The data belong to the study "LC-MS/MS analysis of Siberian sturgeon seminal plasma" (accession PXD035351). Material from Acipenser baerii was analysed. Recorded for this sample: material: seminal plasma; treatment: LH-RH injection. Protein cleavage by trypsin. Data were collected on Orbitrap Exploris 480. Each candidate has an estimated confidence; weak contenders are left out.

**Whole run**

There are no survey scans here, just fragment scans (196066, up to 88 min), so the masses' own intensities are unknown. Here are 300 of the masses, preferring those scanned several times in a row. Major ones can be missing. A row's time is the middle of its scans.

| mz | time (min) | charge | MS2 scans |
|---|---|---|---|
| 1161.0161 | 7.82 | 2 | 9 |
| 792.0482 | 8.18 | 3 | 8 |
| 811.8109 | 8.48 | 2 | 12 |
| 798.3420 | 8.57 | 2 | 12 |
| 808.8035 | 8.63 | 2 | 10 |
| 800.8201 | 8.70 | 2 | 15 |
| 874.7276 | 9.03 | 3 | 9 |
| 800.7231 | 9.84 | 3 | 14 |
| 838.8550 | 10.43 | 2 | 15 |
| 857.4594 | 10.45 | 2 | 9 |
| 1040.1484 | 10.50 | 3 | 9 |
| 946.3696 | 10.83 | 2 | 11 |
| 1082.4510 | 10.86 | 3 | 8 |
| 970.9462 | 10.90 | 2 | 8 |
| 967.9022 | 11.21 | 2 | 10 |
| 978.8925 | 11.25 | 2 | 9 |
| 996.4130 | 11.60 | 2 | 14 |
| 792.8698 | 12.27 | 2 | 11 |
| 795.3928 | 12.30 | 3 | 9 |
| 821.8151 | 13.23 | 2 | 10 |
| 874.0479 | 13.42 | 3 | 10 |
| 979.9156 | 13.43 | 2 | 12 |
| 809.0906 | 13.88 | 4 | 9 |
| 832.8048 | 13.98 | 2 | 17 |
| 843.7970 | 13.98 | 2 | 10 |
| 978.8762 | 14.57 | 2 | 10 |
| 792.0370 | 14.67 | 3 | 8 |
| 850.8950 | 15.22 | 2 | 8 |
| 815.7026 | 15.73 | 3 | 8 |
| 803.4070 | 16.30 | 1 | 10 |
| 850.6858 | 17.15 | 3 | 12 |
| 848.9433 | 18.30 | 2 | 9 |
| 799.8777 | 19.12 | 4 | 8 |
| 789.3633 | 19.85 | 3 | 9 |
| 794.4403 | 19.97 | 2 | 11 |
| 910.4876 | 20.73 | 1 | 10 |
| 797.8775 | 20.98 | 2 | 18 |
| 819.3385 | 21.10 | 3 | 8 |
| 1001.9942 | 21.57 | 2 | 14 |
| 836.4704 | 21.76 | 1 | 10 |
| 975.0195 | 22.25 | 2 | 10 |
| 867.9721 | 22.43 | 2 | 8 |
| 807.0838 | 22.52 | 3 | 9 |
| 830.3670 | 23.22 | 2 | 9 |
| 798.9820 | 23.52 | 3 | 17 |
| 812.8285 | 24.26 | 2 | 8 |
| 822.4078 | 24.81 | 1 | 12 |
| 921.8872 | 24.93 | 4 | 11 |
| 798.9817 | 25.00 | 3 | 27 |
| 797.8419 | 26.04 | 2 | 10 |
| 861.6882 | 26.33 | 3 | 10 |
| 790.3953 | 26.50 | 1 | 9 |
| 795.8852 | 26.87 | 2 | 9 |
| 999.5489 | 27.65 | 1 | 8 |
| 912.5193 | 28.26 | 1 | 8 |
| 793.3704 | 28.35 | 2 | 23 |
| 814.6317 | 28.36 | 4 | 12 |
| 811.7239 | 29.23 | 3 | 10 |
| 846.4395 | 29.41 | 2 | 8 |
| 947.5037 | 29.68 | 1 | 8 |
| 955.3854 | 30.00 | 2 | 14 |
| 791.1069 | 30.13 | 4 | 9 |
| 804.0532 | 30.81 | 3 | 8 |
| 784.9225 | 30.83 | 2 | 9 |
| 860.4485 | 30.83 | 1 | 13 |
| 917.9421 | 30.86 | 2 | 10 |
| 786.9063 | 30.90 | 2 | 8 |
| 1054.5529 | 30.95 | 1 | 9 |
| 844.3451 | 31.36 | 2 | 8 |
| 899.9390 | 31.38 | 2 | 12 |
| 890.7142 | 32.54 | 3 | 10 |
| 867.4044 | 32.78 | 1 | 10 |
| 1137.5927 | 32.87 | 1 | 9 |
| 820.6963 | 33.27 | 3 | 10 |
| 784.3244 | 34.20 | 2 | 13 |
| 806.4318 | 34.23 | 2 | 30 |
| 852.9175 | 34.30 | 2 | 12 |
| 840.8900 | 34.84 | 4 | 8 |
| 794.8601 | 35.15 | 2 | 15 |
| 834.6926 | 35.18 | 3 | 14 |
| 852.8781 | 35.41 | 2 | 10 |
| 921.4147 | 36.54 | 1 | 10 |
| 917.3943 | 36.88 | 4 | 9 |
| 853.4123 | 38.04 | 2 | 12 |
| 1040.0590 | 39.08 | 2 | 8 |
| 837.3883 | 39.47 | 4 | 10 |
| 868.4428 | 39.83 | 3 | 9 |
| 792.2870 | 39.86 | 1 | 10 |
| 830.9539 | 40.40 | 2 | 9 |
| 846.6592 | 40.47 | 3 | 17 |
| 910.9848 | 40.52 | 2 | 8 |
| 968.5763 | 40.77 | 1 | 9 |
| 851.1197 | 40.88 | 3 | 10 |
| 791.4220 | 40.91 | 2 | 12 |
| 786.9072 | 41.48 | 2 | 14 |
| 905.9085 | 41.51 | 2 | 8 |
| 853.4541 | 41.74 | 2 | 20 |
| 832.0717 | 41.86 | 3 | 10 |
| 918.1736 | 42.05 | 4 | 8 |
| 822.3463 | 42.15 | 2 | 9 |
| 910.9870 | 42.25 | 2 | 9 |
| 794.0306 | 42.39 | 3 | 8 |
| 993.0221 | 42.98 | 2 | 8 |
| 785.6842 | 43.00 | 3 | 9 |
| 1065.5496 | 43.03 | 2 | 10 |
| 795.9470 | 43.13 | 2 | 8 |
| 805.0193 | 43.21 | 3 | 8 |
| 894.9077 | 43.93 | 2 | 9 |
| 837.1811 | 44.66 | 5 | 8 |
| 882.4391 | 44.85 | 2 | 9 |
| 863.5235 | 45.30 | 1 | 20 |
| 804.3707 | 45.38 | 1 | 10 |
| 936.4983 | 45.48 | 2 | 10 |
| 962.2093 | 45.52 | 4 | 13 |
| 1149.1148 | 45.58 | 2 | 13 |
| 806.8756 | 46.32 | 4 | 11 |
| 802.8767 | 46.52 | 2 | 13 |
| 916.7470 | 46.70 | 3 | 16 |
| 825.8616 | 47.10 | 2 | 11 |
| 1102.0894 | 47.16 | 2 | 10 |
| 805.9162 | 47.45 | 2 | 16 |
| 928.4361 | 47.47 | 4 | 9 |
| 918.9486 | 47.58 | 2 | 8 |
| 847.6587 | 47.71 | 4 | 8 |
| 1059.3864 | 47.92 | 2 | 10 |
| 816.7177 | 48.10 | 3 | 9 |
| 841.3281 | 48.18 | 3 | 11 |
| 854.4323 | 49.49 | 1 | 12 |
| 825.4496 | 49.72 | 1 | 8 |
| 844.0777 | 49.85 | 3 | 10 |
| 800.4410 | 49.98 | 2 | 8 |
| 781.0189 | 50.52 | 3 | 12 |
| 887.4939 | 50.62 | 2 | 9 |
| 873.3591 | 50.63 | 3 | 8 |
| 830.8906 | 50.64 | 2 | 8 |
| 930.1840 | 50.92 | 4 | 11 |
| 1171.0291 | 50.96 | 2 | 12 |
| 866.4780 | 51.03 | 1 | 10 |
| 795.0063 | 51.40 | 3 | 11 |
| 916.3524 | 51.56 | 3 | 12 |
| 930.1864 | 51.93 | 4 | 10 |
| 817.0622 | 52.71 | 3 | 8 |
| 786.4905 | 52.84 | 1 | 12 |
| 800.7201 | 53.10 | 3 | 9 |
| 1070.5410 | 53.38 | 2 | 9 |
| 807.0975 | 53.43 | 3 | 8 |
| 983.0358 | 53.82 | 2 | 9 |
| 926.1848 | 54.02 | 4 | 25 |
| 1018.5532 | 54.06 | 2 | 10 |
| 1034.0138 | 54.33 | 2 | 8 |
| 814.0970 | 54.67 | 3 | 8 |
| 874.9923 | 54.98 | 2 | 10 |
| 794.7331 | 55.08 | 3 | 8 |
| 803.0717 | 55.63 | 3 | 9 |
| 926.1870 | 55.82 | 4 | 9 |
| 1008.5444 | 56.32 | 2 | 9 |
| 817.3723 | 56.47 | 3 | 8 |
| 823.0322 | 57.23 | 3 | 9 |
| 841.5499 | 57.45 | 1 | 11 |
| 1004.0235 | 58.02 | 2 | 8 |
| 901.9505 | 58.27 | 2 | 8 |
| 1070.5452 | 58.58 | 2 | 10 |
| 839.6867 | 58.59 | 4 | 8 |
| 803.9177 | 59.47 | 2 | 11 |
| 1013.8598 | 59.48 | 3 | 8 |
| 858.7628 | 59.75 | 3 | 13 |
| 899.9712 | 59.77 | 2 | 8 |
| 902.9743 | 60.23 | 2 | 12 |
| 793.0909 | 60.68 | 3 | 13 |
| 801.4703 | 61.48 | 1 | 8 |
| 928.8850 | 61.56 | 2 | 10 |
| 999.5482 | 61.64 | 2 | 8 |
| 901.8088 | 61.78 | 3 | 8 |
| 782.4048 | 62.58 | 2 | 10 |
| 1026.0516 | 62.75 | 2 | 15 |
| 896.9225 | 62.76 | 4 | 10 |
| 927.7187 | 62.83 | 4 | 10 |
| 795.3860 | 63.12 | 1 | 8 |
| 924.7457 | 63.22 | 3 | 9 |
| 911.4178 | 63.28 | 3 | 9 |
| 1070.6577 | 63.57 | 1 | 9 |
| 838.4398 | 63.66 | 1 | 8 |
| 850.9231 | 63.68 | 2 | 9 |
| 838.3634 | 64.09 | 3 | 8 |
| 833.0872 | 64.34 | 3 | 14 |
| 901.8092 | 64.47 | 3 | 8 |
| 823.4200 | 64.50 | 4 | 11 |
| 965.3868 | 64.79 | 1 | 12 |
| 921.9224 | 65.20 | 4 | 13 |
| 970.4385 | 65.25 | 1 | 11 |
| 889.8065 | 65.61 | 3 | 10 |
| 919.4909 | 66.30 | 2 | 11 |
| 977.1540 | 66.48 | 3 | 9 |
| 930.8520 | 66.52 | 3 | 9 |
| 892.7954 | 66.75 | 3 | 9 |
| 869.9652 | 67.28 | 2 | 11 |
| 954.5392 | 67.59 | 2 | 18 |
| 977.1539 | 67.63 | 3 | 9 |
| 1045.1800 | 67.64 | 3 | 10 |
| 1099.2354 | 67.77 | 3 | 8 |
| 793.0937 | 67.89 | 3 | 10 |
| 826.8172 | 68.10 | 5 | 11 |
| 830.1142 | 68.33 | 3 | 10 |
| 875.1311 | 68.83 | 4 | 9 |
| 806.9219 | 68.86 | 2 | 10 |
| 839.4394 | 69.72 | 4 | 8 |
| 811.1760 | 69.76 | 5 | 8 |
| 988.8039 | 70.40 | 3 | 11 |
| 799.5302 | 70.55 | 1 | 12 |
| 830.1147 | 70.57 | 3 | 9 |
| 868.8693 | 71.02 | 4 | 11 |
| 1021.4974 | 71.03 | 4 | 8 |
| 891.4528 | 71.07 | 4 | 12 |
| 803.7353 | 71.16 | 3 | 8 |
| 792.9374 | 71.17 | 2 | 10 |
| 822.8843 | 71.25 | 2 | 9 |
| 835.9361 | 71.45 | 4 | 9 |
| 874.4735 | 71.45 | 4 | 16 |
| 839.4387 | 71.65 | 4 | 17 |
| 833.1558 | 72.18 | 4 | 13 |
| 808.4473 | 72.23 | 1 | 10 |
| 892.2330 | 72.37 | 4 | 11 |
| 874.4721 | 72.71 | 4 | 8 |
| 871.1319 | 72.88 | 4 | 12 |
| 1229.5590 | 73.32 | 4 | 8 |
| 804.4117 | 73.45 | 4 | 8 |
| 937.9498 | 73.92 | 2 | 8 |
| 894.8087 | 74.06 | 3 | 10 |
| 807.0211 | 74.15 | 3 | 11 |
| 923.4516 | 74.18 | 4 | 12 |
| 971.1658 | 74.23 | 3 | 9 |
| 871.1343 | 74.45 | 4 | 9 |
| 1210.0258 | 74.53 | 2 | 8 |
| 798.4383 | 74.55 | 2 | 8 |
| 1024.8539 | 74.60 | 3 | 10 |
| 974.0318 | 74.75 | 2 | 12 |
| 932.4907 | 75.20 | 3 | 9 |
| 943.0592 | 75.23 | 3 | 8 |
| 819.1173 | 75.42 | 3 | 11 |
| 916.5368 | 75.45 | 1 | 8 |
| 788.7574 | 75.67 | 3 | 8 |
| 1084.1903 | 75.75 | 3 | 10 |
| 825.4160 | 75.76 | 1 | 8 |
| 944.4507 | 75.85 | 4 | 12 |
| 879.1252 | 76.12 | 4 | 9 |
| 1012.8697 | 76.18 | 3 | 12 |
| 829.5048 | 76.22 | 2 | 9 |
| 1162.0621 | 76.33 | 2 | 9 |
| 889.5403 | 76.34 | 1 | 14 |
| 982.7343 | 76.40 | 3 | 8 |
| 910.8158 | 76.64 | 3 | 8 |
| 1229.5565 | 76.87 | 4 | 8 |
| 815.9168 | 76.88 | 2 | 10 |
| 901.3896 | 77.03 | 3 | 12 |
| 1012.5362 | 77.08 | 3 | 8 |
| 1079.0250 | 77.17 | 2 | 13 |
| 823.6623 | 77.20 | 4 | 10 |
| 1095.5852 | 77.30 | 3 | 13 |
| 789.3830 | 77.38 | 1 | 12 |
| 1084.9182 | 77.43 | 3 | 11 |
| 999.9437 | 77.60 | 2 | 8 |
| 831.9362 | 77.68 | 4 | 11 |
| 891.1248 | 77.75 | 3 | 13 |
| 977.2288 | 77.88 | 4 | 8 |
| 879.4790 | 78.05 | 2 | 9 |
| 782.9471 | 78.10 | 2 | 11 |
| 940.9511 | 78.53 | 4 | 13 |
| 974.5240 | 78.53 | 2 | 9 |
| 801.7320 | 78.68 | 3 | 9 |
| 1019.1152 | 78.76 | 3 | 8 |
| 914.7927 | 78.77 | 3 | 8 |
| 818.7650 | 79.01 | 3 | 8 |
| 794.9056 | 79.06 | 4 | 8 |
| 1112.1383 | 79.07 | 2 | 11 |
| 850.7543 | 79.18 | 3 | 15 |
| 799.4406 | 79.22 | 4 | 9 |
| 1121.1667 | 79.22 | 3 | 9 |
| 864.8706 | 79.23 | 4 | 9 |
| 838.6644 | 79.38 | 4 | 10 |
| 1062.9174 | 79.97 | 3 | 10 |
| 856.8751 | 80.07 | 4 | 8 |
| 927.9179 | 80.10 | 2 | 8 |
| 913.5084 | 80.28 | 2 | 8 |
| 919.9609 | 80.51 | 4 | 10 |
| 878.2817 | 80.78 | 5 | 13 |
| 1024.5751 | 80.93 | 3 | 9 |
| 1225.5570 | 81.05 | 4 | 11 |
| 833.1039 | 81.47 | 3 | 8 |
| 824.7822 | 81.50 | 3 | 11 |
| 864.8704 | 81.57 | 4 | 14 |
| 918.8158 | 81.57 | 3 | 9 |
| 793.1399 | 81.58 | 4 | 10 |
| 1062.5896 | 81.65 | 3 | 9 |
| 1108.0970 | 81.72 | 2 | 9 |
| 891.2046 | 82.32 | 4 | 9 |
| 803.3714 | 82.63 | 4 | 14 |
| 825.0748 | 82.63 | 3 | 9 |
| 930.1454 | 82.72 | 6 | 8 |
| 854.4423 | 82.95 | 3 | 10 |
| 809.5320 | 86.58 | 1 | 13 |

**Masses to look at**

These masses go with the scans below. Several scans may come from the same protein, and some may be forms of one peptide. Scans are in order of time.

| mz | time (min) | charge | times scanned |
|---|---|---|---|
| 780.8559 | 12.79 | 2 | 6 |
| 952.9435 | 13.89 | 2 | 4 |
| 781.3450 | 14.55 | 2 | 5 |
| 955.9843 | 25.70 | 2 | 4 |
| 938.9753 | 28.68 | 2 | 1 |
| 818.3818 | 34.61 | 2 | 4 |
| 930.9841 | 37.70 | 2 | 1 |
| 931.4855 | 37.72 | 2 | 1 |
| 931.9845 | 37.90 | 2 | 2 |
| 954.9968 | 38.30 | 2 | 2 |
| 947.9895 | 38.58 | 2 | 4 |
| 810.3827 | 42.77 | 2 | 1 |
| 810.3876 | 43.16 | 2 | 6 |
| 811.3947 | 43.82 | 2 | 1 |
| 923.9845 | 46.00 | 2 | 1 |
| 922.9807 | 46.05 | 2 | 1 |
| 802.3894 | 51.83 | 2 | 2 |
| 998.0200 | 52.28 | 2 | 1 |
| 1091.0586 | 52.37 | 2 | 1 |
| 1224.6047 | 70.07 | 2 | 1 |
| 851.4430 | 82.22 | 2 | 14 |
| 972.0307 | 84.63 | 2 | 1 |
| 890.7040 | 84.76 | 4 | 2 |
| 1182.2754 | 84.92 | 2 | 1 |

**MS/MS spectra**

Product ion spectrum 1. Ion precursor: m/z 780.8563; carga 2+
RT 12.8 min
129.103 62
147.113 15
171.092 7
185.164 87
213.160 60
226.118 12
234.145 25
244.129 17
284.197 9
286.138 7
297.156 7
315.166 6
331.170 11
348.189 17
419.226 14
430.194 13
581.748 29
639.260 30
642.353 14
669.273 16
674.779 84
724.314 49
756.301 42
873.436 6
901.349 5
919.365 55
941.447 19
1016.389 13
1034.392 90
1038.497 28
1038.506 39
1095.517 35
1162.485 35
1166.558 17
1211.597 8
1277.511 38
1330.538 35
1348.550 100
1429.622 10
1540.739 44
Annotation:
- y1, 147.11
- y2, 234.15
- y3, 348.19
- y4, 419.23
- y6, 669.27
- y7, 756.30
- y8, 919.37
- y9, 1034.39
- y10, 1162.49
- y10++, 581.75
- y11, 1277.51
- y11++, 639.26
- y12, 1348.55
- y12++, 674.78
- y13++, 724.31
- b2, 213.16
- b3, 284.20
- y1-H2O, 129.10
- y8-H2O, 901.35
- y9-H2O, 1016.39
- y12-H2O, 1330.54
- a2, 185.16
- internal DK, 244.13
- internal VAD, 286.14
- internal ADK, 315.17
- internal ADKD, 430.19
Likeliest peptide: IVADKDYSC[Methylthio]TANSK - near certain, 99%
From: L-lactate dehydrogenase (EOD39_3490, A0A444UMS5, Acipenser ruthenus)

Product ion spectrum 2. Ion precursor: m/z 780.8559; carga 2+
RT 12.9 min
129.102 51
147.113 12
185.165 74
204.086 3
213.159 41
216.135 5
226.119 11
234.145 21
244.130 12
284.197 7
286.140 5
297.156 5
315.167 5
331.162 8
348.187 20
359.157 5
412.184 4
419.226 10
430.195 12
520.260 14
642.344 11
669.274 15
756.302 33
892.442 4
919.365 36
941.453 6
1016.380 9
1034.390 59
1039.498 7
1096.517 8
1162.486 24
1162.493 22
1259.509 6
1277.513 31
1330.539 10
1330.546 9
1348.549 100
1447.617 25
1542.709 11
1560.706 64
Same precursor as scan 1 and at about the same time. Recurring here: that scan's y4, y6, y7, y8, y9, y10, y11 and y12.
Annotation:
- y1, 147.11
- y2, 234.15
- y3, 348.19
- y4, 419.23
- y6, 669.27
- y7, 756.30
- y8, 919.37
- y9, 1034.39
- y10, 1162.49
- y11, 1277.51
- y12, 1348.55
- y13, 1447.62
- b2, 213.16
- b3, 284.20
- b6, 642.34
- b8, 892.44
- y1-H2O, 129.10
- y2-H2O, 216.14
- y3-NH3, 331.16
- y9-H2O, 1016.38
- y11-H2O, 1259.51
- y12-H2O, 1330.54
- a2, 185.17
- prec, 1560.71
- internal DK, 244.13
- internal VAD, 286.14
- internal ADK, 315.17
- internal DKD, 359.16
- internal ADKD, 430.20
Likeliest peptide: IVADKDYSC[Methylthio]TANSK - near certain, 99%
From: L-lactate dehydrogenase (EOD39_3490, A0A444UMS5, Acipenser ruthenus)

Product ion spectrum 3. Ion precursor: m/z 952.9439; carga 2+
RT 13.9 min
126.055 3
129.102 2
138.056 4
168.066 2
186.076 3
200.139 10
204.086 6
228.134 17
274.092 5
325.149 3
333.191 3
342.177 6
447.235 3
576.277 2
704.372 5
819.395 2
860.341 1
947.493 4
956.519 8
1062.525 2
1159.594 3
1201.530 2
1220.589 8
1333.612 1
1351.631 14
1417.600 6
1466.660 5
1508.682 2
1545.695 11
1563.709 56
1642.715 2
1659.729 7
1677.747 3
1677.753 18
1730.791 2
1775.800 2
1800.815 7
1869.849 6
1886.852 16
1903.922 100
Annotation:
- y2, 333.19
- y3, 447.24
- y4, 576.28
- y5, 704.37
- y6, 819.40
- y7, 947.49
- y8, 1062.53
- y10, 1220.59
- y11, 1351.63
- y12, 1466.66
- y13, 1563.71
- y14, 1677.75
- b2, 228.13
- b3, 342.18
- y1-H2O, 129.10
- y11-H2O, 1333.61
- y13-H2O, 1545.70
- y14-H2O, 1659.73
- b3-NH3, 325.15
- a2, 200.14
Likeliest peptide: NLNPDMGTDKDKENWK - near certain, 99%
From: L-lactate dehydrogenase (EOD39_3490, A0A444UMS5, Acipenser ruthenus)

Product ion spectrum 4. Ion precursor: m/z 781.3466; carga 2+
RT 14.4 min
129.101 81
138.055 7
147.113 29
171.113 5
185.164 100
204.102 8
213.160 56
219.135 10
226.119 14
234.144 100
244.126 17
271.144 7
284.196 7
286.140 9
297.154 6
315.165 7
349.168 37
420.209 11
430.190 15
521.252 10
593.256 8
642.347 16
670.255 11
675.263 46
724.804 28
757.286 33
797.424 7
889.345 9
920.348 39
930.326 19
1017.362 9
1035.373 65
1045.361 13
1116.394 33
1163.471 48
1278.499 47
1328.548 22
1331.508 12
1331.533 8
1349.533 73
Against scan 1, the neutral mass is about 0.98 Da heavier. The peaks in common include scan 1's b2, b3, y1 and y2. Moved by the same mass: that scan's y3 to 349.17, y4 to 420.21, y6 to 670.26, y7 to 757.29, y8 to 920.35.
Annotation:
- y1, 147.11
- y2, 234.14
- y3, 349.17
- y4, 420.21
- y5, 521.25
- y6, 670.26
- y7, 757.29
- y8, 920.35
- y9, 1035.37
- y10, 1163.47
- y11, 1278.50
- y12, 1349.53
- y13++, 724.80
- b2, 213.16
- b3, 284.20
- b6, 642.35
- b12, 1328.55
- y1-H2O, 129.10
- y9-H2O, 1017.36
- y12-H2O, 1331.53
- a2, 185.16
- internal VA, 171.11
- internal DK, 244.13
- internal VAD, 286.14
- internal ADK, 315.17
- internal ADKD, 430.19
Likeliest peptide: IVADKDYSC[Methylthio]TAN[Deamidated]SK - near certain, 99%
From: L-lactate dehydrogenase (EOD39_3490, A0A444UMS5, Acipenser ruthenus)

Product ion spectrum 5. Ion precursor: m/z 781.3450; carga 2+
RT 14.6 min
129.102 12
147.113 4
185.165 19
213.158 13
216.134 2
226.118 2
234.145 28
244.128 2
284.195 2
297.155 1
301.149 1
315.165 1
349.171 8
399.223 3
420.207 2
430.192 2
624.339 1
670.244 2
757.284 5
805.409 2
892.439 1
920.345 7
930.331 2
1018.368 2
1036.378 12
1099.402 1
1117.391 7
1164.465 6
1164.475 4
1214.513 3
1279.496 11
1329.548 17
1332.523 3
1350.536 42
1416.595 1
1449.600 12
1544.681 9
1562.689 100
Same precursor as scan 4 and at about the same time. Recurring here: scan 4's b3, y1, y2, y3, y4, y6, y7 and y8.
Annotation:
- y1, 147.11
- y2, 234.15
- y3, 349.17
- y4, 420.21
- y6, 670.24
- y7, 757.28
- y8, 920.35
- b2, 213.16
- b3, 284.20
- b4, 399.22
- b7, 805.41
- b8, 892.44
- y1-H2O, 129.10
- y2-H2O, 216.13
- b6-H2O, 624.34
- a2, 185.17
- internal ADK, 315.17
- internal ADKD, 430.19
Likeliest peptide: IVADKDYSC[Methylthio]TAN[Deamidated]SK - near certain, 99%
From: L-lactate dehydrogenase (EOD39_3490, A0A444UMS5, Acipenser ruthenus)

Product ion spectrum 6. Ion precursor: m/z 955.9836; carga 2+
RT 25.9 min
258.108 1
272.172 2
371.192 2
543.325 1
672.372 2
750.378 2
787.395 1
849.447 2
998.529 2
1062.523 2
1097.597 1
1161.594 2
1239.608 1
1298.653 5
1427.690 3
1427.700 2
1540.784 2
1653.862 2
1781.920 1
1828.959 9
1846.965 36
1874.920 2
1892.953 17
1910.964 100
Annotation:
- y2, 272.17
- y5, 543.33
- y6, 672.37
- y7, 787.40
- y9, 1062.52
- y10, 1161.59
- y11, 1298.65
- y12, 1427.69
- y13, 1540.78
- y14, 1653.86
- y15, 1781.92
- b2, 258.11
- b3, 371.19
- b6, 750.38
- b7, 849.45
- b10, 1239.61
- y9-CH4SO, 998.53
- y10-CH4SO, 1097.60
- prec, 1910.96
Likeliest peptide: EQLIEHVM[Oxidation]KDEASIPR - near certain, 99%
From: L-lactate dehydrogenase (EOD39_3490, A0A444UMS5, Acipenser ruthenus)

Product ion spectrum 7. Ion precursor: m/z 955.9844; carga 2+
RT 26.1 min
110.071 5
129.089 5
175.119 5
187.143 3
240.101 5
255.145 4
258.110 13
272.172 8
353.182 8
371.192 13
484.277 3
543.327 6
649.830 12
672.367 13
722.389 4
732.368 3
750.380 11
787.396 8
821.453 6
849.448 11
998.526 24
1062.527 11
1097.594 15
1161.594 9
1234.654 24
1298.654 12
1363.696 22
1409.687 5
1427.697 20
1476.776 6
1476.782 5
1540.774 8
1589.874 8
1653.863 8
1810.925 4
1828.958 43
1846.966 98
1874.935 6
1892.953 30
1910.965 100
The same precursor as scan 6 and at about the same time. Recurring here: scan 6's y6, y7, y9, y10, y11, y12, y13 and y14.
Annotation:
- y1, 175.12
- y2, 272.17
- y5, 543.33
- y6, 672.37
- y7, 787.40
- y9, 1062.53
- y10, 1161.59
- y11, 1298.65
- y11++, 649.83
- y12, 1427.70
- y13, 1540.77
- y14, 1653.86
- b2, 258.11
- b3, 371.19
- b4, 484.28
- b6, 750.38
- b7, 849.45
- y2-NH3, 255.15
- y9-CH4SO, 998.53
- y10-CH4SO, 1097.59
- y11-CH4SO, 1234.65
- y12-CH4SO, 1363.70
- y12-H2O, 1409.69
- y13-CH4SO, 1476.78
- y14-CH4SO, 1589.87
- b2-H2O, 240.10
- b3-H2O, 353.18
- b6-H2O, 732.37
- a6, 722.39
- a7, 821.45
- prec, 1910.97
- imm H, 110.07
Likeliest peptide: EQLIEHVM[Oxidation]KDEASIPR - near certain, 99%
From: L-lactate dehydrogenase (EOD39_3490, A0A444UMS5, Acipenser ruthenus)

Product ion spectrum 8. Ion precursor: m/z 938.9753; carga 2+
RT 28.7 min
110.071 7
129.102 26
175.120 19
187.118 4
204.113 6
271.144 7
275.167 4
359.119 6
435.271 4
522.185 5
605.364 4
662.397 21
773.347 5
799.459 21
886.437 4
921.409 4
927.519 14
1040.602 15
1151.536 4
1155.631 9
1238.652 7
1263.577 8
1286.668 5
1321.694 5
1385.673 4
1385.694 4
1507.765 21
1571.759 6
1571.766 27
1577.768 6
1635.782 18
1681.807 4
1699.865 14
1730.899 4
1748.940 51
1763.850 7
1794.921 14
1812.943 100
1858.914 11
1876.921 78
Annotation:
- y1, 175.12
- y3, 435.27
- y6, 662.40
- y7, 799.46
- y8, 927.52
- y9, 1040.60
- y10, 1155.63
- y14, 1635.78
- y15, 1763.85
- y14-CH4SO, 1571.77
- y15-CH4SO, 1699.87
- b7-CH4SO, 773.35
- b8-CH4SO, 886.44
- b14-H2O, 1571.76
- imm H, 110.07
Likeliest peptide: LKGEM[Oxidation]M[Oxidation]DLQHGGLFLR - near certain, 99%
From: L-lactate dehydrogenase (EOD39_3490, A0A444UMS5, Acipenser ruthenus)

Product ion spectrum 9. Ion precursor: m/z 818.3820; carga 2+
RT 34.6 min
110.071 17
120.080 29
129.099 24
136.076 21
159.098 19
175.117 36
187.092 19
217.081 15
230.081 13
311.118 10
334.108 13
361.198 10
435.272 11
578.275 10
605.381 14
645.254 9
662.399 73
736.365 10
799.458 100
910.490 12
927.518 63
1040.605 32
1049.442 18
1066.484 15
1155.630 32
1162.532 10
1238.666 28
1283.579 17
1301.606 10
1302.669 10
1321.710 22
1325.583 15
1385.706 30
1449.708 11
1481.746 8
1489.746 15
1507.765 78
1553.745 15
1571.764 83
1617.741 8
Compared with scan 8, this peptide measures about 241.19 Da lighter. The peaks in common include that scan's y1, y3, y6, y7, y8, y9 and y10.
Annotation:
- y1, 175.12
- y3, 435.27
- y5, 605.38
- y6, 662.40
- y7, 799.46
- y8, 927.52
- y9, 1040.61
- y10, 1155.63
- y11, 1302.67
- y12, 1449.71
- b3, 334.11
- y8-NH3, 910.49
- y11-CH4SO, 1238.67
- y12-CH4SO, 1385.71
- b6-CH4SO, 645.25
- imm H, 110.07
- imm F, 120.08
Likeliest peptide: GEM[Oxidation]M[Oxidation]DLQHGGLFLR - near certain, 99%
From: L-lactate dehydrogenase (EOD39_3490, A0A444UMS5, Acipenser ruthenus)

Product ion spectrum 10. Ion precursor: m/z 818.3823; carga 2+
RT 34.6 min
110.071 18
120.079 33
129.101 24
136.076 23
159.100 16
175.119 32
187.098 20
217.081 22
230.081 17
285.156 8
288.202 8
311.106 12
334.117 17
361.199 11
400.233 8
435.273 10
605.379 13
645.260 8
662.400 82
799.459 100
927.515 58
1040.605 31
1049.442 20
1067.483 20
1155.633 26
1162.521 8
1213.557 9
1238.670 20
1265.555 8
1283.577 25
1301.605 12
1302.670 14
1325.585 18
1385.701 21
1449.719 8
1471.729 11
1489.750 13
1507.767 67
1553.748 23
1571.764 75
The same precursor as scan 9 and at about the same time. The peaks in common include that scan's y3, y5, y6, y7, y8, y9, y10 and y11.
Annotation:
- y1, 175.12
- y2, 288.20
- y3, 435.27
- y5, 605.38
- y6, 662.40
- y7, 799.46
- y7++, 400.23
- y8, 927.52
- y9, 1040.61
- y10, 1155.63
- y11, 1302.67
- y11-CH4SO, 1238.67
- y12-CH4SO, 1385.70
- b6-CH4SO, 645.26
- imm H, 110.07
- imm F, 120.08
Likeliest peptide: GEM[Oxidation]M[Oxidation]DLQHGGLFLR - near certain, 99%
From: L-lactate dehydrogenase (EOD39_3490, A0A444UMS5, Acipenser ruthenus)

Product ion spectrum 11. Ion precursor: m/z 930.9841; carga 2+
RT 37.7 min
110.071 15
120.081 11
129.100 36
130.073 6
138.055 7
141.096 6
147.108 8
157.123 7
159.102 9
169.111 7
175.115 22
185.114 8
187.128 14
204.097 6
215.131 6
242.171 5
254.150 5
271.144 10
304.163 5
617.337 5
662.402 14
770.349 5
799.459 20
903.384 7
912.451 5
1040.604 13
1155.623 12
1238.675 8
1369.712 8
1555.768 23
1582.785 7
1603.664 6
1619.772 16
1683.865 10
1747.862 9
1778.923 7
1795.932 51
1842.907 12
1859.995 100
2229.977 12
Relative to scan 8, this peptide measures about 15.98 Da lighter. Recurring here: scan 8's y6, y7, y9 and y10. Moved by the same mass: scan 8's y14 to 1619.77, y15 to 1747.86.
Annotation:
- y6, 662.40
- y7, 799.46
- y9, 1040.60
- y10, 1155.62
- y14, 1619.77
- y15, 1747.86
- y11-CH4SO, 1238.68
- y12-CH4SO, 1369.71
- y14-CH4SO, 1555.77
- y15-CH4SO, 1683.87
- imm H, 110.07
- imm F, 120.08
Likeliest peptide: LKGEMM[Oxidation]DLQHGGLFLR - toss-up, 60%; or LKGEM[Oxidation]MDLQHGGLFLR - long shot, 30%
The fragments leave the site open.
From: L-lactate dehydrogenase (EOD39_3490, A0A444UMS5, Acipenser ruthenus)

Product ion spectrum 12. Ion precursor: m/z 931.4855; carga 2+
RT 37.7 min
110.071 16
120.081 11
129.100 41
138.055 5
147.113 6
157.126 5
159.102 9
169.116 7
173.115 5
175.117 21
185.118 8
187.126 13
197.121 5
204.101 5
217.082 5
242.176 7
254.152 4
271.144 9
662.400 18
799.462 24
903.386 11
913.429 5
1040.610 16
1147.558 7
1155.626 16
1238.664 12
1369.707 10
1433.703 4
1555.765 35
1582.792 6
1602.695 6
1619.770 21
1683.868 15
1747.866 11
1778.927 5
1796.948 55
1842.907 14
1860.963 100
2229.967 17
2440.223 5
Annotation:
- y1, 175.12
- y6, 662.40
- y7, 799.46
- y9, 1040.61
- y10, 1155.63
- y12, 1433.70
- y14, 1619.77
- y15, 1747.87
- y11-CH4SO, 1238.66
- y12-CH4SO, 1369.71
- y15-CH4SO, 1683.87
- b14-H2O, 1555.77
- imm H, 110.07
- imm F, 120.08
Likeliest peptide: LKGEMM[Oxidation]DLQHGGLFLR picked at isotope +1 - likely, 65%; or LKGEM[Oxidation]MDLQHGGLFLR picked at isotope +1 - long shot, 30%
The fragments leave the site open.
From: L-lactate dehydrogenase (EOD39_3490, A0A444UMS5, Acipenser ruthenus)

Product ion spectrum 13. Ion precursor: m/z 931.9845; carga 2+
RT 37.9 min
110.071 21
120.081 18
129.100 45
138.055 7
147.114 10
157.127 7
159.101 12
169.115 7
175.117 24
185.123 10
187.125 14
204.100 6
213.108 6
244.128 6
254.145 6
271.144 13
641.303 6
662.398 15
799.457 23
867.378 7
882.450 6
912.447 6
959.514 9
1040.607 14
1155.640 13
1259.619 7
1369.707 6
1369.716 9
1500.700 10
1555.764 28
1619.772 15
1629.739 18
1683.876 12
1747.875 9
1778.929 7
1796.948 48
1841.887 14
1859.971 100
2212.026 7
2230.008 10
Annotation:
- y1, 175.12
- y6, 662.40
- y7, 799.46
- y9, 1040.61
- y10, 1155.64
- y14, 1619.77
- y15, 1747.88
- y12-CH4SO, 1369.71
- y15-CH4SO, 1683.88
- b14-H2O, 1555.76
- imm H, 110.07
- imm F, 120.08
Likeliest peptide: LKGEMM[Oxidation]DLQHGGLFLR picked at isotope +2 - toss-up, 60%; or LKGEM[Oxidation]MDLQHGGLFLR picked at isotope +2 - long shot, 30%
The fragments leave the site open.
From: L-lactate dehydrogenase (EOD39_3490, A0A444UMS5, Acipenser ruthenus)

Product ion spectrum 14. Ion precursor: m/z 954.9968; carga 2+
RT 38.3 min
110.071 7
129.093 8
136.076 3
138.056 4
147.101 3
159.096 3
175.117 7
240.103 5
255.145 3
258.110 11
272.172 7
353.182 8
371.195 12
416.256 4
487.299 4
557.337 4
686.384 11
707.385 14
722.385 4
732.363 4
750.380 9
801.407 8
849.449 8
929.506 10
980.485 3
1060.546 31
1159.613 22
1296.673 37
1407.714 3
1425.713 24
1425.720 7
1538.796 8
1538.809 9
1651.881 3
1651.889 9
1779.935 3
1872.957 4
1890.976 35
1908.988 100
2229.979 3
Annotation:
- y1, 175.12
- y2, 272.17
- y6, 686.38
- y7, 801.41
- y8, 929.51
- y9, 1060.55
- y10, 1159.61
- y11, 1296.67
- y12, 1425.71
- y13, 1538.80
- y14, 1651.88
- y15, 1779.94
- b2, 258.11
- b3, 371.20
- b6, 750.38
- b7, 849.45
- b8, 980.49
- y2-NH3, 255.15
- y12-H2O, 1407.71
- b3-H2O, 353.18
- b6-H2O, 732.36
- a6, 722.39
- prec, 1908.99
- imm H, 110.07
Likeliest peptide: EQLIEHVMKDE[Methyl]ASIPR - toss-up, 40%
From: L-lactate dehydrogenase (EOD39_3490, A0A444UMS5, Acipenser ruthenus), if the peptide is right

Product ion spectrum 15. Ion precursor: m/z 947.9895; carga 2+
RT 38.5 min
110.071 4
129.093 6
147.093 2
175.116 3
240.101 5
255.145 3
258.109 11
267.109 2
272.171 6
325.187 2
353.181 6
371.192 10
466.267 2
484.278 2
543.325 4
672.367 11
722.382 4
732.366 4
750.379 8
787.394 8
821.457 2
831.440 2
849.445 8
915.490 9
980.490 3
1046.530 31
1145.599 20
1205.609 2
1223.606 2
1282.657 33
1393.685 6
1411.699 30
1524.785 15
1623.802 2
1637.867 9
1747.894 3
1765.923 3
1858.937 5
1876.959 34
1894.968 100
Relative to scan 6, this peptide measures about 15.99 Da lighter. The peaks in common include scan 6's b2, b3, b6, b7, y2, y5, y6 and y7. Shifted by that mass: scan 6's b10 to 1223.61, y9 to 1046.53, y10 to 1145.60, y11 to 1282.66, y12 to 1411.70.
Annotation:
- y2, 272.17
- y5, 543.33
- y6, 672.37
- y7, 787.39
- y8, 915.49
- y9, 1046.53
- y10, 1145.60
- y11, 1282.66
- y12, 1411.70
- y13, 1524.79
- y14, 1637.87
- y15, 1765.92
- b2, 258.11
- b3, 371.19
- b4, 484.28
- b6, 750.38
- b7, 849.45
- b8, 980.49
- b10, 1223.61
- b14, 1623.80
- y2-NH3, 255.15
- y12-H2O, 1393.69
- b3-H2O, 353.18
- b4-H2O, 466.27
- b6-H2O, 732.37
- b7-H2O, 831.44
- b10-H2O, 1205.61
- a6, 722.38
- a7, 821.46
- prec, 1894.97
- internal EH, 267.11
- imm H, 110.07
Likeliest peptide: EQLIEHVMKDEASIPR - near certain, 99%
From: L-lactate dehydrogenase (EOD39_3490, A0A444UMS5, Acipenser ruthenus)

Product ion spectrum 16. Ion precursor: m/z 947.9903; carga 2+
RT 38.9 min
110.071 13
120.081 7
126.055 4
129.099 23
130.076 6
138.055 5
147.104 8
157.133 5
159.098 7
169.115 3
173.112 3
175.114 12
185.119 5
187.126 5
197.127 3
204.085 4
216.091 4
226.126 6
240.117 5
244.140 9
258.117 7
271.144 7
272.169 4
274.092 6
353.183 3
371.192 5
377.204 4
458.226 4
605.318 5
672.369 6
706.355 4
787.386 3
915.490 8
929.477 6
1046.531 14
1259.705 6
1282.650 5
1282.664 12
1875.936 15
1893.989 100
Same precursor as scan 15 and at about the same time. Recurring here: scan 15's b3, y2, y6, y7, y8, y9 and y11.
Annotation:
- y2, 272.17
- y6, 672.37
- y7, 787.39
- y8, 915.49
- y9, 1046.53
- y11, 1282.66
- y12++, 706.36
- b3, 371.19
- b3-H2O, 353.18
- imm H, 110.07
Likeliest peptide: EQLIEHVMKDEASIPR - near certain, 99%
From: L-lactate dehydrogenase (EOD39_3490, A0A444UMS5, Acipenser ruthenus)

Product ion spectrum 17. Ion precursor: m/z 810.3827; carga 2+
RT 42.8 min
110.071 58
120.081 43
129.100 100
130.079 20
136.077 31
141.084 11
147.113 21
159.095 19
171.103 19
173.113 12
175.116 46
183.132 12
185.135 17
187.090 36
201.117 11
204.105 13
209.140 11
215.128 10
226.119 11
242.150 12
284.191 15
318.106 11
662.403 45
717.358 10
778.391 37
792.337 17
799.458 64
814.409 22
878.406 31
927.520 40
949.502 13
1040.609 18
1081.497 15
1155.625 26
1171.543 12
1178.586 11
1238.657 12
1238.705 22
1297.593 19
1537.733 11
Compared with scan 9, this peptide measures about 16.00 Da lighter. Shared peaks include that scan's y1, y6, y7, y8, y9 and y10. Moved by the same mass: that scan's b3 to 318.11.
Annotation:
- y1, 175.12
- y6, 662.40
- y7, 799.46
- y8, 927.52
- y9, 1040.61
- y10, 1155.63
- y12++, 717.36
- b3, 318.11
- prec-CH4SO++, 778.39
- imm H, 110.07
- imm F, 120.08
Likeliest peptide: GEMM[Oxidation]DLQHGGLFLR - very likely, 90%; or GEM[Oxidation]MDLQHGGLFLR - long shot, 5%
The fragments leave the site open.
From: L-lactate dehydrogenase (EOD39_3490, A0A444UMS5, Acipenser ruthenus)

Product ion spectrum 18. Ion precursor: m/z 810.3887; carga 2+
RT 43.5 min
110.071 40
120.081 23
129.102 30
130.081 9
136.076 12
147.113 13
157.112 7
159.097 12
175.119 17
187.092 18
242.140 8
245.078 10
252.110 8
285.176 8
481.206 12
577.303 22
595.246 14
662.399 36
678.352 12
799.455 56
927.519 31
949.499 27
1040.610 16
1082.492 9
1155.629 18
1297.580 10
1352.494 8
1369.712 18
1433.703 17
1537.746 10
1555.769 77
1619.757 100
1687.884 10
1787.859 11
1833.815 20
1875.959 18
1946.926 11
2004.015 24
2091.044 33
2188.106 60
The same precursor as scan 17. Recurring here: that scan's y1, y6, y7, y8, y9 and y10.
Annotation:
- y1, 175.12
- y6, 662.40
- y7, 799.46
- y8, 927.52
- y9, 1040.61
- y10, 1155.63
- y12, 1433.70
- y12-CH4SO, 1369.71
- internal HGG, 252.11
- imm H, 110.07
- imm F, 120.08
Likeliest peptide: GEMM[Oxidation]DLQHGGLFLR - likely, 75%; or GEM[Oxidation]MDLQHGGLFLR - long shot, 20%
The fragments leave the site open.
From: L-lactate dehydrogenase (EOD39_3490, A0A444UMS5, Acipenser ruthenus)

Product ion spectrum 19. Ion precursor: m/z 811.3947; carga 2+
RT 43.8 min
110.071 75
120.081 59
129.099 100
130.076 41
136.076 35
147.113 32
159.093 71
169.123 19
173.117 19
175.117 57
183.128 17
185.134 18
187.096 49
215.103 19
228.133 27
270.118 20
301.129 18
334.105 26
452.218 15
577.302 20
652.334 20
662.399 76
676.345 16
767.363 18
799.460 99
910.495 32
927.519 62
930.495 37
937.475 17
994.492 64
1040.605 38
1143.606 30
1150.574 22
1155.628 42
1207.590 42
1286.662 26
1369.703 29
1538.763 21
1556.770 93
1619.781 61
Annotation:
- y1, 175.12
- y6, 662.40
- y7, 799.46
- y8, 927.52
- y9, 1040.61
- y10, 1155.63
- y11, 1286.66
- b3, 334.11
- y8-NH3, 910.50
- y12-CH4SO, 1369.70
- internal GGL, 228.13
- imm H, 110.07
- imm F, 120.08
Likeliest peptide: GEM[Oxidation]MDLQHGGLFLR picked at isotope +2 - near certain, 98%
From: L-lactate dehydrogenase (EOD39_3490, A0A444UMS5, Acipenser ruthenus)

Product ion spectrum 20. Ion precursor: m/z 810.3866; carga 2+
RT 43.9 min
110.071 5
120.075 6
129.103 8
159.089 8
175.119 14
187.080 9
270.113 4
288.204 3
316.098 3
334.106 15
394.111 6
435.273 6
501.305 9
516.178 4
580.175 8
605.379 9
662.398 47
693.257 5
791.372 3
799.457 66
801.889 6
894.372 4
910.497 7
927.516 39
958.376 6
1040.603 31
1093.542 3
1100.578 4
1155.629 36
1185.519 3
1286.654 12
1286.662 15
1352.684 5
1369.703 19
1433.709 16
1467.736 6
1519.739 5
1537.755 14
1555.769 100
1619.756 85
The same precursor as scan 17. A modification may sit on another residue here, which would move the fragments between the two sites. Shared peaks include scan 17's y1, y6, y7, y8, y9 and y10.
Annotation:
- y1, 175.12
- y2, 288.20
- y3, 435.27
- y5, 605.38
- y6, 662.40
- y7, 799.46
- y8, 927.52
- y9, 1040.60
- y10, 1155.63
- y11, 1286.66
- y12, 1433.71
- b3, 334.11
- b5, 580.18
- b6, 693.26
- b8, 958.38
- b11, 1185.52
- y8-NH3, 910.50
- y12-CH4SO, 1369.70
- b3-H2O, 316.10
- b5-CH4SO, 516.18
- b8-CH4SO, 894.37
- internal M[Oxidation]MD, 394.11
- imm H, 110.07
Likeliest peptide: GEM[Oxidation]MDLQHGGLFLR - near certain, 99%
From: L-lactate dehydrogenase (EOD39_3490, A0A444UMS5, Acipenser ruthenus)

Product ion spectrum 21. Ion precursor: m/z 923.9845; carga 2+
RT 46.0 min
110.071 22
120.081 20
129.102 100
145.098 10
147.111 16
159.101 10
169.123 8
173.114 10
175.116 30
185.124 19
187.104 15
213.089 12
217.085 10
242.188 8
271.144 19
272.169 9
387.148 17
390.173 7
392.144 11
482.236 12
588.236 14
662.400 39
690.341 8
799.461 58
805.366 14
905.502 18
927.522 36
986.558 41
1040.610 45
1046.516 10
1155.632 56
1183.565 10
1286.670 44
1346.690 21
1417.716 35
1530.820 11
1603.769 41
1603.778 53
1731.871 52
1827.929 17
Annotation:
- y1, 175.12
- y6, 662.40
- y7, 799.46
- y8, 927.52
- y9, 1040.61
- y10, 1155.63
- y11, 1286.67
- y12, 1417.72
- y14, 1603.77
- y15, 1731.87
- b2, 242.19
- b6, 690.34
- b7, 805.37
- b9, 1046.52
- b10, 1183.57
- imm H, 110.07
- imm F, 120.08
Likeliest peptide: LKGEMMDLQHGGLFLR picked at isotope +2 - near certain, 99%
From: L-lactate dehydrogenase (EOD39_3490, A0A444UMS5, Acipenser ruthenus)

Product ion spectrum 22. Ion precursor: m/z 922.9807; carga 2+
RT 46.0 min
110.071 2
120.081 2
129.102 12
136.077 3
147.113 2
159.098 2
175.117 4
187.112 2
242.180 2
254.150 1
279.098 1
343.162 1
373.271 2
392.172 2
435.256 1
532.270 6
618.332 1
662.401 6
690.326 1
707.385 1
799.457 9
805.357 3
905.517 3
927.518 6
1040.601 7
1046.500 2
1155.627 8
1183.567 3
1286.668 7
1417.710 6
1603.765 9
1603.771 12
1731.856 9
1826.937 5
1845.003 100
Compared with scan 8, the neutral mass is about 31.99 Da lighter. Shared peaks include that scan's y1, y6, y7, y8, y9 and y10. Moved by the same mass: that scan's y14 to 1603.77, y15 to 1731.86.
Annotation:
- y1, 175.12
- y6, 662.40
- y7, 799.46
- y8, 927.52
- y9, 1040.60
- y10, 1155.63
- y11, 1286.67
- y12, 1417.71
- y14, 1603.77
- y15, 1731.86
- b6, 690.33
- b7, 805.36
- b9, 1046.50
- b10, 1183.57
- imm H, 110.07
- imm F, 120.08
Likeliest peptide: LKGEMMDLQHGGLFLR - near certain, 99%
From: L-lactate dehydrogenase (EOD39_3490, A0A444UMS5, Acipenser ruthenus)

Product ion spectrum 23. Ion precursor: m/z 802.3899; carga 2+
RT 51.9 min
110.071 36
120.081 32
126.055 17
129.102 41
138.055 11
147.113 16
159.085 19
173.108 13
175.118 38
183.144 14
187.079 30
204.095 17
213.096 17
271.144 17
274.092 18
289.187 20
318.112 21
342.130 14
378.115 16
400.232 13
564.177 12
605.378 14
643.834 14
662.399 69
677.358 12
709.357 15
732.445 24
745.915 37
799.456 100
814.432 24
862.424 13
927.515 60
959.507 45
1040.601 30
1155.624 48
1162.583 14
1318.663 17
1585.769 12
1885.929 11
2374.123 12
Relative to scan 17, this peptide measures about 15.99 Da lighter. The peaks in common include that scan's b3, y1, y6, y7, y8, y9 and y10. Moved by the same mass, divided by the ion's charge: that scan's y12++ to 709.36.
Annotation:
- y1, 175.12
- y5, 605.38
- y6, 662.40
- y7, 799.46
- y7++, 400.23
- y8, 927.52
- y9, 1040.60
- y10, 1155.62
- y11++, 643.83
- y12++, 709.36
- b3, 318.11
- b5, 564.18
- internal MMD, 378.12
- imm H, 110.07
- imm F, 120.08
Likeliest peptide: GEMMDLQHGGLFLR - near certain, 99%
From: L-lactate dehydrogenase (EOD39_3490, A0A444UMS5, Acipenser ruthenus)

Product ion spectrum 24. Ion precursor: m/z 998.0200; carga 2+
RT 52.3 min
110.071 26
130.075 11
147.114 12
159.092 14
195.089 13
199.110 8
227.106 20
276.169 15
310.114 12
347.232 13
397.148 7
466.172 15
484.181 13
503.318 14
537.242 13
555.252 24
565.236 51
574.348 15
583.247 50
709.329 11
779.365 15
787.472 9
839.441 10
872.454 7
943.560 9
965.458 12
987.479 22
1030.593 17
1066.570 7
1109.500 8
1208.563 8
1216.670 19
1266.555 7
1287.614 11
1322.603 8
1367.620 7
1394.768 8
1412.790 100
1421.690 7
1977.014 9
Annotation:
- y1, 147.11
- y3, 347.23
- y5, 503.32
- y6, 574.35
- y8, 787.47
- y10, 943.56
- y11, 1030.59
- y12, 1216.67
- y14, 1412.79
- b2, 195.09
- b3, 310.11
- b4, 397.15
- b5, 484.18
- b6, 583.25
- b8, 779.37
- b9, 965.46
- b11, 1109.50
- b11++, 555.25
- b12, 1208.56
- b13, 1322.60
- b14, 1421.69
- y14-H2O, 1394.77
- b5-H2O, 466.17
- b6-H2O, 565.24
- imm H, 110.07
- imm W, 159.09
Likeliest peptide: HGDSSVPVWSGVNVAGVSLK - near certain, 99%
From: L-lactate dehydrogenase (EOD39_3490, A0A444UMS5, Acipenser ruthenus)

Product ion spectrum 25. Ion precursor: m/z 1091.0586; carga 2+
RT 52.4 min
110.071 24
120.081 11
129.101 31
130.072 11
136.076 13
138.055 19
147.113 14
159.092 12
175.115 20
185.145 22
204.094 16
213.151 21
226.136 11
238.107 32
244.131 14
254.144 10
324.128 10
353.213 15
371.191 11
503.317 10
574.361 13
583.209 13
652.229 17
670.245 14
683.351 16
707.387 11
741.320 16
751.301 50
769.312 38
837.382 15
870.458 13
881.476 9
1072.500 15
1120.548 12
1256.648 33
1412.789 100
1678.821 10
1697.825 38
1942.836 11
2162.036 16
Relative to scan 24, the neutral mass is about 186.08 Da heavier. Recurring here: that scan's y1, y5, y6 and y14. Moved by the same mass: scan 24's b5 to 670.25 (b7 here), b6 to 769.31 (b8 here).
Annotation:
- y1, 147.11
- y5, 503.32
- y6, 574.36
- y14, 1412.79
- b3, 324.13
- b6, 583.21
- b7, 670.25
- b8, 769.31
- y1-H2O, 129.10
- b7-H2O, 652.23
- b8-H2O, 751.30
- a8, 741.32
- internal SGV, 244.13
- internal SSVP, 371.19
- imm H, 110.07
- imm W, 159.09
Likeliest peptide: GEHGDSSVPVWSGVNVAGVSLK - very likely, 90%
From: L-lactate dehydrogenase (EOD39_3490, A0A444UMS5, Acipenser ruthenus)

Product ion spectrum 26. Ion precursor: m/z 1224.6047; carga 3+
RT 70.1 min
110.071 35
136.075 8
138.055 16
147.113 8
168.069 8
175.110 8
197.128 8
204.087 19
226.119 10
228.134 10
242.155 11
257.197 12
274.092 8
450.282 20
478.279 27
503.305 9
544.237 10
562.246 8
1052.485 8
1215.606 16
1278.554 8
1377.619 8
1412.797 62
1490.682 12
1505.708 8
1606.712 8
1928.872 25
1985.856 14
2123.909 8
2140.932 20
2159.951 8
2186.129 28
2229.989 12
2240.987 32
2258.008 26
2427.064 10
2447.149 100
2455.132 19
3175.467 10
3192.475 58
Annotation:
- y1, 147.11
- y14, 1412.80
- b2, 228.13
- b4, 478.28
- b11, 1278.55
- b12, 1377.62
- b18, 1985.86
- b20, 2159.95
- b23, 2455.13
- y31-H2O, 3175.47
- b21-H2O, 2240.99
- a4, 450.28
- imm H, 110.07
Likeliest peptide: LNLHPSSC[Methylthio]HGWVIGEHGDSSVPVWSGVNVAGVSLK picked at isotope +1 - very likely, 90%
From: L-lactate dehydrogenase (EOD39_3490, A0A444UMS5, Acipenser ruthenus)

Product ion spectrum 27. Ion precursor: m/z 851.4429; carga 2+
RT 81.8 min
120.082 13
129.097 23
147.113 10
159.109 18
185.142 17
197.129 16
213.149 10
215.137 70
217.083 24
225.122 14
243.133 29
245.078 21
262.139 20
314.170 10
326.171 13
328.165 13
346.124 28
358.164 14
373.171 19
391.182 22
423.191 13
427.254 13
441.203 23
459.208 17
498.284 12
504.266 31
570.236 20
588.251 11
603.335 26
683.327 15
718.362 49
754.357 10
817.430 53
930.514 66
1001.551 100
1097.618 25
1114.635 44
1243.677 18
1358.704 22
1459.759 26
Annotation:
- y1, 147.11
- y2, 262.14
- y3, 391.18
- y4, 504.27
- y5, 603.34
- y6, 718.36
- y7, 817.43
- y8, 930.51
- y9, 1001.55
- y10, 1114.64
- y11, 1243.68
- y12, 1358.70
- y13, 1459.76
- b2, 243.13
- b4, 459.21
- b5, 588.25
- y3-H2O, 373.17
- y10-NH3, 1097.62
- b2-H2O, 225.12
- b3-H2O, 326.17
- b5-H2O, 570.24
- b6-H2O, 683.33
- b7-H2O, 754.36
- a2, 215.14
- internal TD, 217.08
- internal DE, 245.08
- internal ELA, 314.17
- internal TDE, 346.12
- internal ELAL, 427.25
Likeliest peptide: ELTDELALVDVIEDK - near certain, 99%
From: L-lactate dehydrogenase (EOD39_3490, A0A444UMS5, Acipenser ruthenus)

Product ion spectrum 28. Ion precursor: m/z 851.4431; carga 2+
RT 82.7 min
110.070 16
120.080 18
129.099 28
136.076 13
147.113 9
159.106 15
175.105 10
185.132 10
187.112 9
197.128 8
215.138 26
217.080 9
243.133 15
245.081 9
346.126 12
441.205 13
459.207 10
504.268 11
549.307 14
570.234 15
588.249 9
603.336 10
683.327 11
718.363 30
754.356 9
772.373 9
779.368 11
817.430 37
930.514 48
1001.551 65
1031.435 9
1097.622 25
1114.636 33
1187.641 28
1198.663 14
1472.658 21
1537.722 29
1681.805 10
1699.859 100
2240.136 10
Same precursor as scan 27. Recurring here: that scan's y1, y4, y5, y6, y7, y8, y9 and y10.
Annotation:
- y1, 147.11
- y4, 504.27
- y5, 603.34
- y6, 718.36
- y7, 817.43
- y8, 930.51
- y9, 1001.55
- y10, 1114.64
- b2, 243.13
- b4, 459.21
- b5, 588.25
- b7, 772.37
- y10-NH3++, 549.31
- b5-H2O, 570.23
- b6-H2O, 683.33
- b7-H2O, 754.36
- a2, 215.14
- internal TD, 217.08
- internal TDE, 346.13
Likeliest peptide: ELTDELALVDVIEDK - near certain, 99%
From: L-lactate dehydrogenase (EOD39_3490, A0A444UMS5, Acipenser ruthenus)

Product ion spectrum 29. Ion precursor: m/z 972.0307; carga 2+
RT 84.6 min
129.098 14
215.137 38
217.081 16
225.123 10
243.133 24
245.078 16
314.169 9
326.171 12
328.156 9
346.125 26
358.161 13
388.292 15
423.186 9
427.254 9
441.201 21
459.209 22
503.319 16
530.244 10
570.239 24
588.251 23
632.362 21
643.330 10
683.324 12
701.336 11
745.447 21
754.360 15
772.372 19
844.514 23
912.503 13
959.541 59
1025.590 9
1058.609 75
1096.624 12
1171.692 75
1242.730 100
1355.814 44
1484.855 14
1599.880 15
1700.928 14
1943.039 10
Relative to scan 28, this peptide measures about 241.18 Da heavier. The peaks in common include that scan's b2, b4, b5 and b7. Shifted by that mass: that scan's y1 to 388.29 (y3 here), y4 to 745.45 (y6 here), y5 to 844.51 (y7 here), y6 to 959.54 (y8 here), y7 to 1058.61 (y9 here).
Annotation:
- y3, 388.29
- y4, 503.32
- y5, 632.36
- y6, 745.45
- y7, 844.51
- y8, 959.54
- y9, 1058.61
- y10, 1171.69
- y11, 1242.73
- y12, 1355.81
- y13, 1484.86
- y14, 1599.88
- y15, 1700.93
- b2, 243.13
- b4, 459.21
- b5, 588.25
- b6, 701.34
- b7, 772.37
- b2-H2O, 225.12
- b3-H2O, 326.17
- b4-H2O, 441.20
- b5-H2O, 570.24
- b6-H2O, 683.32
- b7-H2O, 754.36
- a2, 215.14
- internal TD, 217.08
- internal DE, 245.08
- internal ELA, 314.17
- internal TDE, 346.13
- internal DEL, 358.16
- internal ELAL, 427.25
Likeliest peptide: ELTDELALVDVIEDKLK - near certain, 99%
From: L-lactate dehydrogenase (EOD39_3490, A0A444UMS5, Acipenser ruthenus)

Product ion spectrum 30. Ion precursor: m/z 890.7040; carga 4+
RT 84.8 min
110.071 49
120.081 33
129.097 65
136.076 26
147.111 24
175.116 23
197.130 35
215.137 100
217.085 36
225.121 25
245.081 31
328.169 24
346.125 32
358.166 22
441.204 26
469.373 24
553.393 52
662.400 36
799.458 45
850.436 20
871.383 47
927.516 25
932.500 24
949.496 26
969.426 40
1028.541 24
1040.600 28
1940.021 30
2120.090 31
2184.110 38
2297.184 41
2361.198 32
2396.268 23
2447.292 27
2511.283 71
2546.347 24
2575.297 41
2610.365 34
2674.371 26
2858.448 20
Annotation:
- y1, 175.12
- y6, 662.40
- y7, 799.46
- y8, 927.52
- y9, 1040.60
- b2-H2O, 225.12
- a2, 215.14
- internal TDE, 346.13
- imm H, 110.07
- imm F, 120.08
Likeliest peptide: ELTDELALVDVIEDKLKGEMM[Dioxidation]DLQHGGLFLR - long shot, 20%; or ELTDELALVDVIEDKLKGEM[Dioxidation]MDLQHGGLFLR - long shot, 15%
The fragments leave the site open.
From: L-lactate dehydrogenase (EOD39_3490, A0A444UMS5, Acipenser ruthenus), if the peptide is right

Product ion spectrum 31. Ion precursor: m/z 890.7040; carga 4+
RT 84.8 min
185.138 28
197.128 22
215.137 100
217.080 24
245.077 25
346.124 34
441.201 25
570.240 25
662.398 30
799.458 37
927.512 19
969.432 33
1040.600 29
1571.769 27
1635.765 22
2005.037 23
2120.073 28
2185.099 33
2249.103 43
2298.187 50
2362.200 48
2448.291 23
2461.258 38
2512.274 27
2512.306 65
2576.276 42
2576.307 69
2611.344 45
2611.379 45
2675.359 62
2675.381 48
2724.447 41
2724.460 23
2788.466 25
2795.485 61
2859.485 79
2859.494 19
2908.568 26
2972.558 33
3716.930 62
Annotation:
- y6, 662.40
- y7, 799.46
- y8, 927.51
- y9, 1040.60
- y14, 1635.77
- y17, 2005.04
- y18, 2120.07
- y19, 2249.10
- y20, 2362.20
- y21, 2461.26
- y22, 2576.28
- y23, 2675.36
- y24, 2788.47
- y25, 2859.49
- y26, 2972.56
- b4-H2O, 441.20
- b5-H2O, 570.24
- a2, 215.14
- internal TD, 217.08
- internal DE, 245.08
- internal TDE, 346.12
Likeliest peptide: ELTDELALVDVIEDKLKGEMM[Dioxidation]DLQHGGLFLR - toss-up, 45%; or ELTDELALVDVIEDKLKGEM[Dioxidation]MDLQHGGLFLR - toss-up, 40%
The fragments leave the site open.
From: L-lactate dehydrogenase (EOD39_3490, A0A444UMS5, Acipenser ruthenus)

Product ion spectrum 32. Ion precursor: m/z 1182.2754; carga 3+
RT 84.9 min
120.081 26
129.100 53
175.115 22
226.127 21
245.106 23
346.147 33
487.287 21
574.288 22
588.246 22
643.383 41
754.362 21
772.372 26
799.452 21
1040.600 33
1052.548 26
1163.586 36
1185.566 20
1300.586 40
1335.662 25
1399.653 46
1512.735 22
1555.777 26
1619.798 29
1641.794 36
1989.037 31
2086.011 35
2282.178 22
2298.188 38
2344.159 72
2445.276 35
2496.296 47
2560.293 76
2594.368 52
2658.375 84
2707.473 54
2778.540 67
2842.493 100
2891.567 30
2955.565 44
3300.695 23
Annotation:
- y7, 799.45
- y9, 1040.60
- y14, 1619.80
- y17, 1989.04
- y18++, 1052.55
- y21, 2445.28
- y22, 2560.29
- b5, 588.25
- b7, 772.37
- b14, 1555.78
- y22-CH4SO, 2496.30
- b7-H2O, 754.36
- imm F, 120.08
Likeliest peptide: ELTDELALVDVIEDKLKGEMM[Oxidation]DLQHGGLFLR picked at isotope +1 - toss-up, 50%; or ELTDELALVDVIEDKLKGEM[Oxidation]MDLQHGGLFLR picked at isotope +1 - toss-up, 40%
The fragments leave the site open.
From: L-lactate dehydrogenase (EOD39_3490, A0A444UMS5, Acipenser ruthenus)

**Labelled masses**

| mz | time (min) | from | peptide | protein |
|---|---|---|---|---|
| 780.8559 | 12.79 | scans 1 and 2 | IVADKDYSC[Methylthio]TANSK | L-lactate dehydrogenase (A0A444UMS5) |
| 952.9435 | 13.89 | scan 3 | NLNPDMGTDKDKENWK | L-lactate dehydrogenase (A0A444UMS5) |
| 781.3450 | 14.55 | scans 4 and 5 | IVADKDYSC[Methylthio]TAN[Deamidated]SK | L-lactate dehydrogenase (A0A444UMS5) |
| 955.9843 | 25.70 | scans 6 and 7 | EQLIEHVM[Oxidation]KDEASIPR | L-lactate dehydrogenase (A0A444UMS5) |
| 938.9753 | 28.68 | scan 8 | LKGEM[Oxidation]M[Oxidation]DLQHGGLFLR | L-lactate dehydrogenase (A0A444UMS5) |
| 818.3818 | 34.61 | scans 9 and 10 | GEM[Oxidation]M[Oxidation]DLQHGGLFLR | L-lactate dehydrogenase (A0A444UMS5) |
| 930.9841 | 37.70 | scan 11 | LKGEMM[Oxidation]DLQHGGLFLR (site uncertain) | L-lactate dehydrogenase (A0A444UMS5) |
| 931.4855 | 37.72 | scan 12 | LKGEMM[Oxidation]DLQHGGLFLR picked at isotope +1 (site uncertain) | L-lactate dehydrogenase (A0A444UMS5) |
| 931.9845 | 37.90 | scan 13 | LKGEMM[Oxidation]DLQHGGLFLR picked at isotope +2 (site uncertain) | L-lactate dehydrogenase (A0A444UMS5) |
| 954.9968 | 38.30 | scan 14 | EQLIEHVMKDE[Methyl]ASIPR (only a guess) | L-lactate dehydrogenase (A0A444UMS5), if the peptide is right |
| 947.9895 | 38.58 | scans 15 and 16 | EQLIEHVMKDEASIPR | L-lactate dehydrogenase (A0A444UMS5) |
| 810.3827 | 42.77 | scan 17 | GEMM[Oxidation]DLQHGGLFLR (site uncertain) | L-lactate dehydrogenase (A0A444UMS5) |
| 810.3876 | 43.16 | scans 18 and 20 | GEM[Oxidation]MDLQHGGLFLR | L-lactate dehydrogenase (A0A444UMS5) |
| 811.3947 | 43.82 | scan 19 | GEM[Oxidation]MDLQHGGLFLR picked at isotope +2 | L-lactate dehydrogenase (A0A444UMS5) |
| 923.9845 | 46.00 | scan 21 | LKGEMMDLQHGGLFLR picked at isotope +2 | L-lactate dehydrogenase (A0A444UMS5) |
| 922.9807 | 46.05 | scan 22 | LKGEMMDLQHGGLFLR | L-lactate dehydrogenase (A0A444UMS5) |
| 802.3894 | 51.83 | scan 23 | GEMMDLQHGGLFLR | L-lactate dehydrogenase (A0A444UMS5) |
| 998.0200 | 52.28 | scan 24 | HGDSSVPVWSGVNVAGVSLK | L-lactate dehydrogenase (A0A444UMS5) |
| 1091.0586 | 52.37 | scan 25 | GEHGDSSVPVWSGVNVAGVSLK | L-lactate dehydrogenase (A0A444UMS5) |
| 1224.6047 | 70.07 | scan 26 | LNLHPSSC[Methylthio]HGWVIGEHGDSSVPVWSGVNVAGVSLK picked at isotope +1 | L-lactate dehydrogenase (A0A444UMS5) |
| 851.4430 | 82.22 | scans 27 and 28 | ELTDELALVDVIEDK | L-lactate dehydrogenase (A0A444UMS5) |
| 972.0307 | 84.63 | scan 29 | ELTDELALVDVIEDKLK | L-lactate dehydrogenase (A0A444UMS5) |
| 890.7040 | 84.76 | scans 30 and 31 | ELTDELALVDVIEDKLKGEMM[Dioxidation]DLQHGGLFLR (site uncertain) | L-lactate dehydrogenase (A0A444UMS5) |
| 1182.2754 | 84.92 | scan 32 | ELTDELALVDVIEDKLKGEMM[Oxidation]DLQHGGLFLR picked at isotope +1 (site uncertain) | L-lactate dehydrogenase (A0A444UMS5) |

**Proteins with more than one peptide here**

- Scans 1, 2, 3, 4, 5, 6, 7, 8, 9, 10, 11, 12, 13, 15, 16, 17, 18, 19, 20, 21, 22, 23, 24, 25, 26, 27, 28, 29, 31 and 32: 11 peptides of L-lactate dehydrogenase (EOD39_3490, A0A444UMS5, Acipenser ruthenus). These scans cover residues 6-21, 44-74, 78-91 and 179-229 of its 333 residues. Scans 14 and 30 may belong here too.